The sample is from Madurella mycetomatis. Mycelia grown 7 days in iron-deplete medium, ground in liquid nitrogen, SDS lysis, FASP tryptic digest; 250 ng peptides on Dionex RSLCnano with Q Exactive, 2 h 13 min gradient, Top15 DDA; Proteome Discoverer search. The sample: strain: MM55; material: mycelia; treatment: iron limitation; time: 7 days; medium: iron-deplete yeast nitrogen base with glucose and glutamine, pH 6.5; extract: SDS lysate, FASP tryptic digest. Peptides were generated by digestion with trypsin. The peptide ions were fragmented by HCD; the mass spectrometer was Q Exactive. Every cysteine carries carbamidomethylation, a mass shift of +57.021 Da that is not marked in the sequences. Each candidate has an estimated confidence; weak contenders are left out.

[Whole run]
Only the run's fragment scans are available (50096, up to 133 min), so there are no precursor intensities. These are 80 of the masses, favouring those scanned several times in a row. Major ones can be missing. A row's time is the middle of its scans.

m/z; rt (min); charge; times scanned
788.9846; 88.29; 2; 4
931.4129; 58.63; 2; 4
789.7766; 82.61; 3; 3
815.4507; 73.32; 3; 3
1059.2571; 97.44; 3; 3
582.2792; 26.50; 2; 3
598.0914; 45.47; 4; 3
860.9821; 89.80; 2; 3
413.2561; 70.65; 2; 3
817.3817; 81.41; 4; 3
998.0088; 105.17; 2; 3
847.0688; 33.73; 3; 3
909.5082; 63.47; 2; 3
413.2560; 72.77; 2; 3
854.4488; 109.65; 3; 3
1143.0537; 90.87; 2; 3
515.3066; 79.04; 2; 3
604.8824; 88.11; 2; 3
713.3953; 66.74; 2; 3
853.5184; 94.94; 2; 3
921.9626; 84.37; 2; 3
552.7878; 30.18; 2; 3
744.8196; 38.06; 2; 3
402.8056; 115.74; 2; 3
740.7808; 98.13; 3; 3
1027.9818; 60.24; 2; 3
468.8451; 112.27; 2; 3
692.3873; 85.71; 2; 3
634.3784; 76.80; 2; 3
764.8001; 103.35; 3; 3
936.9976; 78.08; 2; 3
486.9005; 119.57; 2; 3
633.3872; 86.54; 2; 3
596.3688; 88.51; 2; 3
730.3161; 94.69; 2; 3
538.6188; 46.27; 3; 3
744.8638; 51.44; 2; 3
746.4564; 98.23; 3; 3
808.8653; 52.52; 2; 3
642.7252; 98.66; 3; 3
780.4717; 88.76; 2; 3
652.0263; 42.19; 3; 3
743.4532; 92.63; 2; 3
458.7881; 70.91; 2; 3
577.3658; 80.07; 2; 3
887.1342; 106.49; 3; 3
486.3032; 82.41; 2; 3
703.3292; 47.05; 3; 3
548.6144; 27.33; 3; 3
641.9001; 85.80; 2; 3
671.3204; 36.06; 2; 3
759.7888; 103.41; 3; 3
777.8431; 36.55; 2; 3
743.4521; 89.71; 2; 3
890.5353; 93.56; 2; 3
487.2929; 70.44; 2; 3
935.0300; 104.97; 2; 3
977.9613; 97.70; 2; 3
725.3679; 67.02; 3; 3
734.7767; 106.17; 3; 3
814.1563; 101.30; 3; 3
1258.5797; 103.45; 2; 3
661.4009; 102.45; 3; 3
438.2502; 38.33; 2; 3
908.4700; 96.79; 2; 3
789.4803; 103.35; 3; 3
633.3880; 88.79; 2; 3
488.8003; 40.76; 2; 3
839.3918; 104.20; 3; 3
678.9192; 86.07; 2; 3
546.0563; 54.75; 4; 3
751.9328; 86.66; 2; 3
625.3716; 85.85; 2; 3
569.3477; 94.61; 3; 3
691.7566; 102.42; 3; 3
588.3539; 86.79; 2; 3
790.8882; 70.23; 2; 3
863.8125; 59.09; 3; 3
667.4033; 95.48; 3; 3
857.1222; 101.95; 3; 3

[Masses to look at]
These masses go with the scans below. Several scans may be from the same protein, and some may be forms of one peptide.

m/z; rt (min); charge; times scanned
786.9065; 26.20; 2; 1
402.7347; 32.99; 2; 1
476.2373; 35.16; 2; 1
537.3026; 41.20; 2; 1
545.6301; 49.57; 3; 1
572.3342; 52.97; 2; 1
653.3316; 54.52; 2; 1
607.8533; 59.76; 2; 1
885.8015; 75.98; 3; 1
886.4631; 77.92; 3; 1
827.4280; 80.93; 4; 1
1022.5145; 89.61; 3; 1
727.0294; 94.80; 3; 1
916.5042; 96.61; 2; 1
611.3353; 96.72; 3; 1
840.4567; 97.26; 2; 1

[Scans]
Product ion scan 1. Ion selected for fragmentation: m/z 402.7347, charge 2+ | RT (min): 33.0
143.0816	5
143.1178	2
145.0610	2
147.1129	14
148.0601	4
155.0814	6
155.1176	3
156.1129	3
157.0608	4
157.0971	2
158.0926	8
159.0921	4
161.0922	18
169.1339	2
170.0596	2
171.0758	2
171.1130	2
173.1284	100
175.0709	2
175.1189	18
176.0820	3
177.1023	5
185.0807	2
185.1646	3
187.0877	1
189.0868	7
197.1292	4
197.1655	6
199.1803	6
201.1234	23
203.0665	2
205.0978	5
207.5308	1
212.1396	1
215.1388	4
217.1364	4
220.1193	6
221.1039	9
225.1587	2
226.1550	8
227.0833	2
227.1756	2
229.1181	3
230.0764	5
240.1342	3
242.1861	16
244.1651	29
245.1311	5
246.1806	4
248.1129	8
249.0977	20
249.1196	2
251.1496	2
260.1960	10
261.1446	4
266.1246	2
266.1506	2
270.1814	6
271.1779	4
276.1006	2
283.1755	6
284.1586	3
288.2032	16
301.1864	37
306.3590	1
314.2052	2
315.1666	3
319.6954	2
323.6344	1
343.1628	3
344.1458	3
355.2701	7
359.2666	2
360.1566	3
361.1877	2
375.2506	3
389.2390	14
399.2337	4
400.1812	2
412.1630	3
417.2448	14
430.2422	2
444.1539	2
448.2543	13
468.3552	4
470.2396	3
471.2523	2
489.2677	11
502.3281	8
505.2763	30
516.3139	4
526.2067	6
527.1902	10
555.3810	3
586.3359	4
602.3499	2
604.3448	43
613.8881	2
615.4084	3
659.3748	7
Peptide candidates:
- SLVGFGPK (confidence 99%)
What each peak is:
147.1129 → y1 +K
244.1651 → y2 +P
301.1864 → y3 +G
448.2543 → y4 +F
505.2763 → y5 +G
604.3448 → y6 +V
201.1234 → b2 +SL
226.1550 → y2-H2O
283.1755 → y3-H2O
284.1586 → y3-NH3
430.2422 → y4-H2O
173.1284 → a2
155.0814 → int(GP)
157.0971 → int(VG)
177.1023 → int(GF-CO)
205.0978 → int(GF)
270.1814 → int(LVG)
361.1877 → int(VGFG)

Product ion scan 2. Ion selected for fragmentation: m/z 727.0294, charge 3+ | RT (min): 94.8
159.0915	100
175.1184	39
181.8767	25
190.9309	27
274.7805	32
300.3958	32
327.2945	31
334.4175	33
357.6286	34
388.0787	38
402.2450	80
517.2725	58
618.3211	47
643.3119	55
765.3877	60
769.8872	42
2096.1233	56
Peptide candidates:
- LPVSDMVMSVPAWFTDVQR picked at isotope +1 (confidence 90%)
What each peak is:
175.1184 → y1 +R
402.2450 → y3 +VQ
517.2725 → y4 +D
618.3211 → y5 +T
765.3877 → y6 +F
643.3119 → b6
159.0915 → imm(W)

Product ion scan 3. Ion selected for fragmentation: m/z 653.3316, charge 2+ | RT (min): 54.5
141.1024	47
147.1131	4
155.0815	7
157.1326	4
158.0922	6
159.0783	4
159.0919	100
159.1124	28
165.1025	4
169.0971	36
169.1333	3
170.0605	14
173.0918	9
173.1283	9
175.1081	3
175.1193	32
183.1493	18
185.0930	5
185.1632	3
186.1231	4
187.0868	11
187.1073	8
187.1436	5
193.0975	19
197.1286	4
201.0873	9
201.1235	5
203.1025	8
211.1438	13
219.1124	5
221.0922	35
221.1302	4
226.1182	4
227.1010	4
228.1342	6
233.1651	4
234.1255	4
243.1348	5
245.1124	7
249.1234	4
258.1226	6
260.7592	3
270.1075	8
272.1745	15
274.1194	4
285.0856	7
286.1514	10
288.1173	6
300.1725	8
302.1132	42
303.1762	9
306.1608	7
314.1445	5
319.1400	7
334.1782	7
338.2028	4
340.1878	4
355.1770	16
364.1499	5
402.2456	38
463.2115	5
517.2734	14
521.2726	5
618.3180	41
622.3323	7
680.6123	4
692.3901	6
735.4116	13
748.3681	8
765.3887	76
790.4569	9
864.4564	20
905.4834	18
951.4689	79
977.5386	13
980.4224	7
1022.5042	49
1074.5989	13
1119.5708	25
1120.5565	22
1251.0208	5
Peptide candidates:
- SVPAWFTDVQR (confidence 99%)
What each peak is:
175.1193 → y1 +R
303.1762 → y2 +Q
402.2456 → y3 +V
517.2734 → y4 +D
618.3180 → y5 +T
765.3887 → y6 +F
951.4689 → y7 +W
1022.5042 → y8 +A
1119.5708 → y9 +P
187.1073 → b2 +SV
158.0922 → y1-NH3
286.1514 → y2-NH3
748.3681 → y6-NH3
169.0971 → b2-H2O
159.1124 → a2
169.1333 → int(VP-CO)
197.1286 → int(VP)
221.1302 → int(FT-CO)
228.1342 → int(VQ)
249.1234 → int(FT)
258.1226 → int(AW)
355.1770 → int(PAW)
364.1499 → int(FTD)
159.0919 → imm(W)

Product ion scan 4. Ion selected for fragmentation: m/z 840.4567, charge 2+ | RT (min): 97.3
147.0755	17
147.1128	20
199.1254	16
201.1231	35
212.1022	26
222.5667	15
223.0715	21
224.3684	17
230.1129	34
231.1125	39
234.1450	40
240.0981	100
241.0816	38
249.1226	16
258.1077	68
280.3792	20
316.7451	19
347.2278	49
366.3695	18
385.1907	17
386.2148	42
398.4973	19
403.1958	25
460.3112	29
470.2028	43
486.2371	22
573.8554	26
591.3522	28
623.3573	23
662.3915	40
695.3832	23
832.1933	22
Peptide candidates:
- EQFTATQLVAMLLSK (confidence 99%)
What each peak is:
147.1128 → y1 +K
234.1450 → y2 +S
347.2278 → y3 +L
460.3112 → y4 +L
591.3522 → y5 +M
662.3915 → y6 +A
258.1077 → b2 +EQ
240.0981 → b2-H2O
241.0816 → b2-NH3
230.1129 → a2
201.1231 → int(LS)
231.1125 → int(FT-H2O)
249.1226 → int(FT)

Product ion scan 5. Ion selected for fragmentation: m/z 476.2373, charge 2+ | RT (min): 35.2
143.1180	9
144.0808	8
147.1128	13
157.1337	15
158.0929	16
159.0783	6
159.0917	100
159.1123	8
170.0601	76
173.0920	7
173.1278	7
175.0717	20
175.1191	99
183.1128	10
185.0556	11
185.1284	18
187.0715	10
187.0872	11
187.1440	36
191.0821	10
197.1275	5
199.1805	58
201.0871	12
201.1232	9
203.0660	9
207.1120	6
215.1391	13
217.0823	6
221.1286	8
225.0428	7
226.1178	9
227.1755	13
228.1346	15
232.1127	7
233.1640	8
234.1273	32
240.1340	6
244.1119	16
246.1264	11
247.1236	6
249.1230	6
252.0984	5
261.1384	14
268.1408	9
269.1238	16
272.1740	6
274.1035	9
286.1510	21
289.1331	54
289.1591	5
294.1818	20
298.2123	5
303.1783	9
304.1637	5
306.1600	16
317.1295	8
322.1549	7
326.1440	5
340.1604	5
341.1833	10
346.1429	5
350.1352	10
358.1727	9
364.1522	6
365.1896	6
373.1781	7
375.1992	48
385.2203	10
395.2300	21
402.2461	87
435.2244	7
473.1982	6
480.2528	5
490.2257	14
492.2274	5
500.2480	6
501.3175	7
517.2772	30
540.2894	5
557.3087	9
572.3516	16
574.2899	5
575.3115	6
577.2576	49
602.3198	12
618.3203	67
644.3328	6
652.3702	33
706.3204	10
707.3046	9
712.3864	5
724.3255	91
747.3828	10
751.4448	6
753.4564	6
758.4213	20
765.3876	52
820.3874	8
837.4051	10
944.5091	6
Compared with scan 3, the neutral mass is about 354.19 Da lighter. Recurring here: scan 3's y1, y2, y3, y4, y5 and y6.
Peptide candidates:
- WFTDVQR (confidence 99%)
What each peak is:
175.1191 → y1 +R
303.1783 → y2 +Q
402.2461 → y3 +V
517.2772 → y4 +D
618.3203 → y5 +T
765.3876 → y6 +F
158.0929 → y1-NH3
286.1510 → y2-NH3
385.2203 → y3-NH3
500.2480 → y4-NH3
747.3828 → y6-H2O
306.1600 → a2
346.1429 → int(FTD-H2O)
364.1522 → int(FTD)
159.0917 → imm(W)

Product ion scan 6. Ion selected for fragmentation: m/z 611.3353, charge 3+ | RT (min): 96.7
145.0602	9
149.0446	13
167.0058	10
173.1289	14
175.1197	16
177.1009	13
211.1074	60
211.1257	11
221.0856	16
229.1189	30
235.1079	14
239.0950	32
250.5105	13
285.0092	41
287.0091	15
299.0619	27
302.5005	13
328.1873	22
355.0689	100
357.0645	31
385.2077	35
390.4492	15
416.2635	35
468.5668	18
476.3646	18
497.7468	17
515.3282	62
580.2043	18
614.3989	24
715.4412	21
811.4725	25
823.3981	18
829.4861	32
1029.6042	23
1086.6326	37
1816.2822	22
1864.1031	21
Peptide candidates:
- (+42.01)-SVVGVDFGSLNTVVAVAR (confidence 99%)
What each peak is:
175.1197 → y1 +R
416.2635 → y4 +AVA
515.3282 → y5 +V
614.3989 → y6 +V
715.4412 → y7 +T
829.4861 → y8 +N
1029.6042 → y10 +SL
1086.6326 → y11 +G
229.1189 → b2 +(+42.01)-SV
328.1873 → b3 +V
385.2077 → b4 +G
811.4725 → y8-H2O
211.1074 → b2-H2O
145.0602 → int(GS)

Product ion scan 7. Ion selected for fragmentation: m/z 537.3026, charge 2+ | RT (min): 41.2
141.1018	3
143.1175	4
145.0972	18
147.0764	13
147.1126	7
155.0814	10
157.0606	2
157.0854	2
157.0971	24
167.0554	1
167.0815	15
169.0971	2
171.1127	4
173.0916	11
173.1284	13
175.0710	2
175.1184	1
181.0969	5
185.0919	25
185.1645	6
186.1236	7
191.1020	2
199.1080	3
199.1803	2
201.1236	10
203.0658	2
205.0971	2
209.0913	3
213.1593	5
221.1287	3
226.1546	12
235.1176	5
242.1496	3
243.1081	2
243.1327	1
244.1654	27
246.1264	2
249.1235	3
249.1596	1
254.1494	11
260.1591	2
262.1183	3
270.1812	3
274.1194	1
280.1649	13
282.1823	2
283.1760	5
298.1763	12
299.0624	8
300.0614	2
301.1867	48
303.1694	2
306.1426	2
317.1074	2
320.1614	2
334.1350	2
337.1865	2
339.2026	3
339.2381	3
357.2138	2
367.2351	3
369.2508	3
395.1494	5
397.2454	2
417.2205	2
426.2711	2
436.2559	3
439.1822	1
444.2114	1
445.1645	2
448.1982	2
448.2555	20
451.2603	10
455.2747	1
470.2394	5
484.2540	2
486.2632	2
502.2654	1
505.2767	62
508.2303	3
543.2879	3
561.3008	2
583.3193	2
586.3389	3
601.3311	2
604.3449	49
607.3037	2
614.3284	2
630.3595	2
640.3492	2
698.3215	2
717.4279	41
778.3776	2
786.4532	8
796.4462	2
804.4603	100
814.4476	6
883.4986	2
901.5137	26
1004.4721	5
Relative to scan 1, the neutral mass is about 269.14 Da heavier. Shared peaks include that scan's y1, y2, y3, y4, y5 and y6.
Peptide candidates:
- ATPSLVGFGPK (confidence 99%)
What each peak is:
147.1126 → y1 +K
244.1654 → y2 +P
301.1867 → y3 +G
448.2555 → y4 +F
505.2767 → y5 +G
604.3449 → y6 +V
717.4279 → y7 +L
804.4603 → y8 +S
901.5137 → y9 +P
451.2603 → y9 2+
173.0916 → b2 +AT
226.1546 → y2-H2O
283.1760 → y3-H2O
786.4532 → y8-H2O
883.4986 → y9-H2O
155.0814 → b2-H2O
145.0972 → a2
242.1496 → a3
157.0971 → int(VG)
167.0815 → int(PS-H2O)
171.1127 → int(TP-CO)
173.1284 → int(SL-CO)
181.0969 → int(TP-H2O)
185.0919 → int(PS)
185.1645 → int(LV-CO)
199.1080 → int(TP)
201.1236 → int(SL)
205.0971 → int(GF)
213.1593 → int(LV)
262.1183 → int(GFG)
270.1812 → int(LVG)
280.1649 → int(PSL-H2O)
298.1763 → int(PSL)
357.2138 → int(SLVG)
397.2454 → int(PSLV)
601.3311 → int(PSLVGF)

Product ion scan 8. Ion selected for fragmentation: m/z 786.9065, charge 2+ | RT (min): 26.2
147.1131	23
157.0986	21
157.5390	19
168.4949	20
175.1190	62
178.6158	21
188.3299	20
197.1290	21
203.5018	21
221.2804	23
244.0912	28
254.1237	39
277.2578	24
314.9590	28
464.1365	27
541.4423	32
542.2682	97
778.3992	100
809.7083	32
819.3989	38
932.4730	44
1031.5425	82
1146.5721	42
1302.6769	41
Peptide candidates:
- NRGVDVITNEVSNR (confidence 90%)
What each peak is:
175.1190 → y1 +R
819.3989 → y7
932.4730 → y8 +I
1031.5425 → y9 +V
1146.5721 → y10 +D
1302.6769 → y12 +GV
542.2682 → b5
254.1237 → b2-NH3
778.3992 → parent-NH3 2+
157.0986 → int(GV)
244.0912 → int(NE)

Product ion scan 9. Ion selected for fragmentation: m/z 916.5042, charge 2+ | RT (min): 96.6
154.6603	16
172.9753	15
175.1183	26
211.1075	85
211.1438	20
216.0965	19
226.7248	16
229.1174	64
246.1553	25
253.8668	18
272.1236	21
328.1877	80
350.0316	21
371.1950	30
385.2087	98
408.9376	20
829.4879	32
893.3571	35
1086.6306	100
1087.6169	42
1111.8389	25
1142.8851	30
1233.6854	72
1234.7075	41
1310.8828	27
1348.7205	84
The same neutral mass as scan 6, in a different charge state and at about the same time. The peaks in common include that scan's b2, b3, b4, y1, y8 and y11.
Peptide candidates:
- (+42.01)-SVVGVDFGSLNTVVAVAR (confidence 90%)
What each peak is:
175.1183 → y1 +R
246.1553 → y2 +A
829.4879 → y8
1086.6306 → y11 +GSL
1233.6854 → y12 +F
1348.7205 → y13 +D
229.1174 → b2 +(+42.01)-SV
328.1877 → b3 +V
385.2087 → b4 +G
211.1075 → b2-H2O
216.0965 → int(NT)
272.1236 → int(GVD)
371.1950 → int(VGVD)

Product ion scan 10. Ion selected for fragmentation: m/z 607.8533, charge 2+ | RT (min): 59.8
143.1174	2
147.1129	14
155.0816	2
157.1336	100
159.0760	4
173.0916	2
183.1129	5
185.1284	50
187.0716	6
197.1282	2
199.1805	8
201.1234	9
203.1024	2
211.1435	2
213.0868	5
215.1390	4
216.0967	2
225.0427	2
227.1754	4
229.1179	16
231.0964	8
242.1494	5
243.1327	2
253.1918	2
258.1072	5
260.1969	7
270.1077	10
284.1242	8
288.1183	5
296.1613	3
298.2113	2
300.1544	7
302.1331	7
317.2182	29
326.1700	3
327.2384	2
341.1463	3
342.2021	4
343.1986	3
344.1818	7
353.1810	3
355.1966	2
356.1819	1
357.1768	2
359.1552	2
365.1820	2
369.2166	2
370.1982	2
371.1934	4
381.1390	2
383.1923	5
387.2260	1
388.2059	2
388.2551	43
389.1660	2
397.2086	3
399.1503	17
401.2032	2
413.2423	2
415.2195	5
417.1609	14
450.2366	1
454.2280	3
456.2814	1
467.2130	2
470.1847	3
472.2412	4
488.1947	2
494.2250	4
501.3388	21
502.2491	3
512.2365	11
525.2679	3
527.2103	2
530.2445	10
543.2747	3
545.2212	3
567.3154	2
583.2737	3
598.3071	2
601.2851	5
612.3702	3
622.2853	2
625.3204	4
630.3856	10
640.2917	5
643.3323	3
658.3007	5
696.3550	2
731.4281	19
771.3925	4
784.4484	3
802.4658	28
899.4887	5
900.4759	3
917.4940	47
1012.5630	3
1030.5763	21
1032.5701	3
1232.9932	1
Peptide candidates:
- ALLDATEIAGLK (confidence 99%)
What each peak is:
147.1129 → y1 +K
260.1969 → y2 +L
317.2182 → y3 +G
388.2551 → y4 +A
501.3388 → y5 +I
630.3856 → y6 +E
731.4281 → y7 +T
802.4658 → y8 +A
917.4940 → y9 +D
1030.5763 → y10 +L
185.1284 → b2 +AL
298.2113 → b3 +L
413.2423 → b4 +D
612.3702 → y6-H2O
784.4484 → y8-H2O
899.4887 → y9-H2O
1012.5630 → y10-H2O
567.3154 → b6-H2O
696.3550 → b7-H2O
157.1336 → a2
155.0816 → int(AT-H2O)
159.0760 → int(DA-CO)
173.0916 → int(AT)
187.0716 → int(DA)
199.1805 → int(LL-CO)
201.1234 → int(LD-CO)
203.1024 → int(TE-CO)
213.0868 → int(TE-H2O)
215.1390 → int(EI-CO)
227.1754 → int(LL)
229.1179 → int(LD)
231.0964 → int(TE)
242.1494 → int(IAG)
243.1327 → int(EI)
270.1077 → int(DAT-H2O)
284.1242 → int(ATE-H2O)
288.1183 → int(DAT)
300.1544 → int(LDA)
302.1331 → int(ATE)
326.1700 → int(TEI-H2O)
342.2021 → int(LLD)
344.1818 → int(TEI)
371.1934 → int(EIAG)
401.2032 → int(LDAT)
415.2195 → int(ATEI)
417.1609 → int(DATE)

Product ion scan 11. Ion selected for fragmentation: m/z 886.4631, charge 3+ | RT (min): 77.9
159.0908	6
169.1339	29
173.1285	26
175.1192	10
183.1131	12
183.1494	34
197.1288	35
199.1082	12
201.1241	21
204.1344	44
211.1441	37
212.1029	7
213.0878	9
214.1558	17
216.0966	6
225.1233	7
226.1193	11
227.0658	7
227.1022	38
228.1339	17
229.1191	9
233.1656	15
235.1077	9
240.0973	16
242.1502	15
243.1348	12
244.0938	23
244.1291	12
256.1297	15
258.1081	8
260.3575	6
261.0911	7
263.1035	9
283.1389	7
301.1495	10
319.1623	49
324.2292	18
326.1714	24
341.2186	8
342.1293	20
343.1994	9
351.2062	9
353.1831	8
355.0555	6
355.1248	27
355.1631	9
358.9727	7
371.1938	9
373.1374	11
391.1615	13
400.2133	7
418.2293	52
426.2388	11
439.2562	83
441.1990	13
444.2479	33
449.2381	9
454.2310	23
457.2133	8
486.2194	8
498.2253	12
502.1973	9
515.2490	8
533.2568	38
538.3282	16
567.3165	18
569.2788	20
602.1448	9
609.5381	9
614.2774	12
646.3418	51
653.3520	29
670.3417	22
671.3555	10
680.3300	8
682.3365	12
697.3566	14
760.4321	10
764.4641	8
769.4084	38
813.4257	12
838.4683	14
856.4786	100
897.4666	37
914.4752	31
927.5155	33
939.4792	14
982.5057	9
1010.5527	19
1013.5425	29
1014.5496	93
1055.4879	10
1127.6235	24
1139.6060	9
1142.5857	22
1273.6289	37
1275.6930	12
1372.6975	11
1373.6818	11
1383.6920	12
Peptide candidates:
- SLKDPEVQIEQDFISAPLIDVN(+0.98)GK picked at isotope +1 (confidence 80%)
What each peak is:
204.1344 → y2 +GK
319.1623 → y3 +N(+0.98)
418.2293 → y4 +V
533.2568 → y5 +D
646.3418 → y6 +I
856.4786 → y8 +PL
927.5155 → y9 +A
1014.5496 → y10 +S
1127.6235 → y11 +I
201.1241 → b2 +SL
444.2479 → b4 +KD
670.3417 → b6 +PE
769.4084 → b7 +V
897.4666 → b8 +Q
449.2381 → b8 2+
1010.5527 → b9 +I
1139.6060 → b10 +E
301.1495 → y3-H2O
515.2490 → y5-H2O
838.4683 → y8-H2O
1372.6975 → y13-NH3
183.1131 → b2-H2O
426.2388 → b4-H2O
173.1285 → a2
256.1297 → int(SAP)
324.2292 → int(PLI)
326.1714 → int(PEV)
341.2186 → int(VQI)
342.1293 → int(DPE)
353.1831 → int(QIE-H2O)
355.1248 → int(EQD-H2O)
371.1938 → int(QIE)
373.1374 → int(EQD)
391.1615 → int(QDF)
439.2562 → int(PLID)
441.1990 → int(DPEV)
454.2310 → int(PEVQ)
486.2194 → int(IEQD)
538.3282 → int(PLIDV)
567.3165 → int(PEVQI)
653.3520 → int(PLIDVN(+0.98))

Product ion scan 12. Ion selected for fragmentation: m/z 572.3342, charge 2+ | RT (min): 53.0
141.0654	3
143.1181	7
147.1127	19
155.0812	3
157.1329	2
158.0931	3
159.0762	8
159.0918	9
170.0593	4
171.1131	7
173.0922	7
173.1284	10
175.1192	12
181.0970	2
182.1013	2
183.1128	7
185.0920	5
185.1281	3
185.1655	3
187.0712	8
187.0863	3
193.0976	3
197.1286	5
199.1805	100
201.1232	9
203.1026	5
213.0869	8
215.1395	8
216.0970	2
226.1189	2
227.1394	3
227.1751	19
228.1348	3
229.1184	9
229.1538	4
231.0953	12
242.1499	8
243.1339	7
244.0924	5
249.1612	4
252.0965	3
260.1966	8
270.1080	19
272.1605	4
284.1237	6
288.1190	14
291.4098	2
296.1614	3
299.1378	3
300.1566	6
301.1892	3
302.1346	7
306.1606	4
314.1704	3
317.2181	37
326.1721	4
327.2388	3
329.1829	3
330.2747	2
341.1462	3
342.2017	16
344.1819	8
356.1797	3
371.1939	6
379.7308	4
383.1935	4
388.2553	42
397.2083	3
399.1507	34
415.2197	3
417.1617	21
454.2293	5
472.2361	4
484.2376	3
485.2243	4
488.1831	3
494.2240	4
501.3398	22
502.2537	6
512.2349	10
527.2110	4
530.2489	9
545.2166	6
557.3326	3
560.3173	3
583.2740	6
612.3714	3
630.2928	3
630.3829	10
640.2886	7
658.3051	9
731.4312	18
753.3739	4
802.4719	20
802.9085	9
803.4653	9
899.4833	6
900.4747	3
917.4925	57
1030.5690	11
Relative to scan 10, this peptide measures about 71.04 Da lighter. Recurring here: that scan's y3, y4, y5, y6, y7, y8, y9 and y10. Shifted by that mass: that scan's b3 to 227.1751 (b2 here), b4 to 342.2017 (b3 here).
Peptide candidates:
- LLDATEIAGLK (confidence 99%)
What each peak is:
147.1127 → y1 +K
260.1966 → y2 +L
317.2181 → y3 +G
388.2553 → y4 +A
501.3398 → y5 +I
630.3829 → y6 +E
731.4312 → y7 +T
802.4719 → y8 +A
917.4925 → y9 +D
1030.5690 → y10 +L
227.1751 → b2 +LL
342.2017 → b3 +D
612.3714 → y6-H2O
899.4833 → y9-H2O
900.4747 → y9-NH3
199.1805 → a2
143.1181 → int(GL-CO)
155.0812 → int(AT-H2O)
157.1329 → int(IA-CO)
159.0762 → int(DA-CO)
171.1131 → int(GL)
173.0922 → int(AT)
185.1281 → int(IA)
187.0712 → int(DA)
201.1232 → int(LD-CO)
203.1026 → int(TE-CO)
213.0869 → int(TE-H2O)
215.1395 → int(EI-CO)
229.1184 → int(LD)
231.0953 → int(TE)
242.1499 → int(IAG)
243.1339 → int(EI)
270.1080 → int(DAT-H2O)
284.1237 → int(ATE-H2O)
288.1190 → int(DAT)
296.1614 → int(EIA-H2O)
300.1566 → int(LDA)
302.1346 → int(ATE)
314.1704 → int(EIA)
326.1721 → int(TEI-H2O)
344.1819 → int(TEI)
371.1939 → int(EIAG)
415.2197 → int(ATEI)
417.1617 → int(DATE)

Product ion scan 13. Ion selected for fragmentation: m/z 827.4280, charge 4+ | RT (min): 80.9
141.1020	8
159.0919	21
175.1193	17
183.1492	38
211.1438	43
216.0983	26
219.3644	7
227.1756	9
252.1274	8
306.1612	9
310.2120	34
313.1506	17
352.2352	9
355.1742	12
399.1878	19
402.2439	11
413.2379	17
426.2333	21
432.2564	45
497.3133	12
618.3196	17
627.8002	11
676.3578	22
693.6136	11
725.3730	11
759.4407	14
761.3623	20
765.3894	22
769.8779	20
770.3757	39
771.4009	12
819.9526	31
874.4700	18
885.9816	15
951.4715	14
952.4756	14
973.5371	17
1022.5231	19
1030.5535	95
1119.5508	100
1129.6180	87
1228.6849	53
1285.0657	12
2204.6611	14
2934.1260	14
Peptide candidates:
- IKQTTAN(+0.98)EIKLPVSDMVMSVPAWFTDVQR picked at isotope +1 (confidence 80%)
- IKQTTANEIKLPVSDMVMSVPAWFTDVQR picked at isotope +2 (confidence 5%)
What each peak is, taking the likeliest candidate:
175.1193 → y1 +R
402.2439 → y3 +VQ
618.3196 → y5 +TD
765.3894 → y6 +F
951.4715 → y7 +W
1022.5231 → y8 +A
1119.5508 → y9 +P
885.9816 → b16 2+
352.2352 → b3-H2O
310.2120 → int(LPV)
355.1742 → int(PAW)
399.1878 → int(PVSD)
159.0919 → imm(W)
952.4756 → y7 M+1

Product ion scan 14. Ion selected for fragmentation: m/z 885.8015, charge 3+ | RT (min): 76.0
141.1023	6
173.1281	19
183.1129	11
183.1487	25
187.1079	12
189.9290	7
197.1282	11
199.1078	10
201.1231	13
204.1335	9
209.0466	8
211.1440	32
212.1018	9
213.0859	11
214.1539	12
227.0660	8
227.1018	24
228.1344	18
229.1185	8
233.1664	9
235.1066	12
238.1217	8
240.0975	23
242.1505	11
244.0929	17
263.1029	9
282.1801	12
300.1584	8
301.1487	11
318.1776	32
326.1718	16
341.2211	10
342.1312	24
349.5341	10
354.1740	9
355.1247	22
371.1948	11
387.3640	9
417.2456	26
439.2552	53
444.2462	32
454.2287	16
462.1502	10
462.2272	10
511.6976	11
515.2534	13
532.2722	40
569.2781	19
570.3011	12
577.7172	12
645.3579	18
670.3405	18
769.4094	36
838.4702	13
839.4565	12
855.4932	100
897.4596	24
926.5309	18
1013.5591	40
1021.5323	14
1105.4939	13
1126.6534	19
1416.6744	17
Peptide candidates:
- SLKDPEVQIEQDFISAPLIDVNGK (confidence 99%)
What each peak is:
204.1335 → y2 +GK
318.1776 → y3 +N
417.2456 → y4 +V
532.2722 → y5 +D
645.3579 → y6 +I
855.4932 → y8 +PL
926.5309 → y9 +A
1013.5591 → y10 +S
1126.6534 → y11 +I
201.1231 → b2 +SL
444.2462 → b4 +KD
670.3405 → b6 +PE
769.4094 → b7 +V
897.4596 → b8 +Q
570.3011 → b10 2+ +IE
187.1079 → y2-NH3
301.1487 → y3-NH3
838.4702 → y8-NH3
183.1129 → b2-H2O
173.1281 → a2
183.1487 → int(PL-CO)
199.1078 → int(PE-CO)
211.1440 → int(PL)
213.0859 → int(DP)
214.1539 → int(QI-CO)
227.1018 → int(PE)
228.1344 → int(VQ)
229.1185 → int(EV)
235.1066 → int(DF-CO)
242.1505 → int(QI)
244.0929 → int(QD)
263.1029 → int(DF)
282.1801 → int(APL)
326.1718 → int(PEV)
341.2211 → int(VQI)
342.1312 → int(DPE)
371.1948 → int(QIE)
439.2552 → int(PLID)
454.2287 → int(PEVQ)

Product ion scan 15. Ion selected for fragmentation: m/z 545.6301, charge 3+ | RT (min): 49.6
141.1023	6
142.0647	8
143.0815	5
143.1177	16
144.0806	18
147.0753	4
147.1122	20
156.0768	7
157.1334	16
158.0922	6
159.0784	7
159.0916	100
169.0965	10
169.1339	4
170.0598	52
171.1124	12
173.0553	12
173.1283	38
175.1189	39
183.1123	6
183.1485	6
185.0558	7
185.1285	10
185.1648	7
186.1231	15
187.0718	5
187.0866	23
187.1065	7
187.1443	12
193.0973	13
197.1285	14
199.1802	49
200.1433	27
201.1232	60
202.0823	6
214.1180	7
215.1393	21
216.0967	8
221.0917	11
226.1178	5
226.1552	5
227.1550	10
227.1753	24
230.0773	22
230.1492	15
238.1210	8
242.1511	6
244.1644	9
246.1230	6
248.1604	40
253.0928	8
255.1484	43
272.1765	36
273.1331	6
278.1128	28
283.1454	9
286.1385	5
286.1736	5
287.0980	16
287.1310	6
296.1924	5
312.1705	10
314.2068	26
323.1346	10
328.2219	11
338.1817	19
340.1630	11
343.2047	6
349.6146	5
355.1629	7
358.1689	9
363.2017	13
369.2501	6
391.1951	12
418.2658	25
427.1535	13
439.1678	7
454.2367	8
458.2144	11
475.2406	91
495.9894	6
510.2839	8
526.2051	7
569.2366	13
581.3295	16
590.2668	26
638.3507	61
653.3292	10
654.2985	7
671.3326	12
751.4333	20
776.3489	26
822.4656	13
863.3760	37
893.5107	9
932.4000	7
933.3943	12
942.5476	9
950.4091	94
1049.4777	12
Peptide candidates:
- LINDNTAAALGYGITK (confidence 99%)
What each peak is:
147.1122 → y1 +K
248.1604 → y2 +T
418.2658 → y4 +GI
581.3295 → y5 +Y
638.3507 → y6 +G
751.4333 → y7 +L
822.4656 → y8 +A
893.5107 → y9 +A
227.1753 → b2 +LI
671.3326 → b6
230.1492 → y2-H2O
201.1232 → y4-NH3 2+
653.3292 → b6-H2O
199.1802 → a2
214.1180 → int(AAA)
242.1511 → int(ALG)
278.1128 → int(GYG)
358.1689 → int(NTAA)
391.1951 → int(LGYG)
Another precursor seems to contribute: WLGDNVSSWDHYR (3+, m/z 545.58): y1 175.1189, y2 338.1817, y3 475.2406, y4 590.2668, y5 776.3489, y6 863.3760, y7 950.4091, y8 1049.4777

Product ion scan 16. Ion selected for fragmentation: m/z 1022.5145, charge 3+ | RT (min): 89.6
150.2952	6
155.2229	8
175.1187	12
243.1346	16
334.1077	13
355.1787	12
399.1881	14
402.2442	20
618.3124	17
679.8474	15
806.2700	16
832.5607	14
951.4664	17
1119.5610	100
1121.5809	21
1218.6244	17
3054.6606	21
Peptide candidates:
- QTTANEIKLPVSDMVMSVPAWFTDVQR picked at isotope +2 (confidence 55%)
What each peak is:
175.1187 → y1 +R
402.2442 → y3 +VQ
951.4664 → y7
1119.5610 → y9 +PA
1218.6244 → y10 +V
243.1346 → int(EI)
334.1077 → int(SDM)
355.1787 → int(PAW)
399.1881 → int(PVSD)

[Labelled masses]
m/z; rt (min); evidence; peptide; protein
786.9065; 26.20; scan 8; NRGVDVITNEVSNR; Heat shock protein hsp88 (A0A175WGF5)
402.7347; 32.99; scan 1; SLVGFGPK; Heat shock protein hsp88 (A0A175WGF5)
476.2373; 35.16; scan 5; WFTDVQR; Heat shock protein hsp88 (A0A175WGF5)
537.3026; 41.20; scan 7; ATPSLVGFGPK; Heat shock protein hsp88 (A0A175WGF5)
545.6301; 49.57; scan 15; LINDNTAAALGYGITK; Heat shock protein hsp88 (A0A175WGF5)
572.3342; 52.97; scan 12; LLDATEIAGLK; Heat shock protein hsp88 (A0A175WGF5)
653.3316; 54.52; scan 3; SVPAWFTDVQR; Heat shock protein hsp88 (A0A175WGF5)
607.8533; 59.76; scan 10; ALLDATEIAGLK; Heat shock protein hsp88 (A0A175WGF5)
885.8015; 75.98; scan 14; SLKDPEVQIEQDFISAPLIDVNGK; Heat shock protein hsp88 (A0A175WGF5)
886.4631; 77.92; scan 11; SLKDPEVQIEQDFISAPLIDVN(+0.98)GK picked at isotope +1 (uncertain); Heat shock protein hsp88 (A0A175WGF5), if the peptide is right
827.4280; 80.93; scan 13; IKQTTAN(+0.98)EIKLPVSDMVMSVPAWFTDVQR picked at isotope +1 (uncertain); Heat shock protein hsp88 (A0A175WGF5)
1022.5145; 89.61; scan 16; QTTANEIKLPVSDMVMSVPAWFTDVQR picked at isotope +2 (uncertain); Heat shock protein hsp88 (A0A175WGF5), if the peptide is right
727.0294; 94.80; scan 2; LPVSDMVMSVPAWFTDVQR picked at isotope +1; Heat shock protein hsp88 (A0A175WGF5)
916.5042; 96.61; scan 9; (+42.01)-SVVGVDFGSLNTVVAVAR; Heat shock protein hsp88 (A0A175WGF5)
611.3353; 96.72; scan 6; (+42.01)-SVVGVDFGSLNTVVAVAR; Heat shock protein hsp88 (A0A175WGF5)
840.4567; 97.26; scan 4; EQFTATQLVAMLLSK; Heat shock protein hsp88 (A0A175WGF5)

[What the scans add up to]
- Scans 1, 2, 3, 4, 5, 6, 7, 8, 9, 10, 12, 13, 14 and 15: 13 peptides of Heat shock protein hsp88 (MMYC01_200975, A0A175WGF5). These scans cover residues 2-44, 74-97, 109-152, 154-165 and 169-184 of its 785 residues. Scans 11 and 16 may belong here too.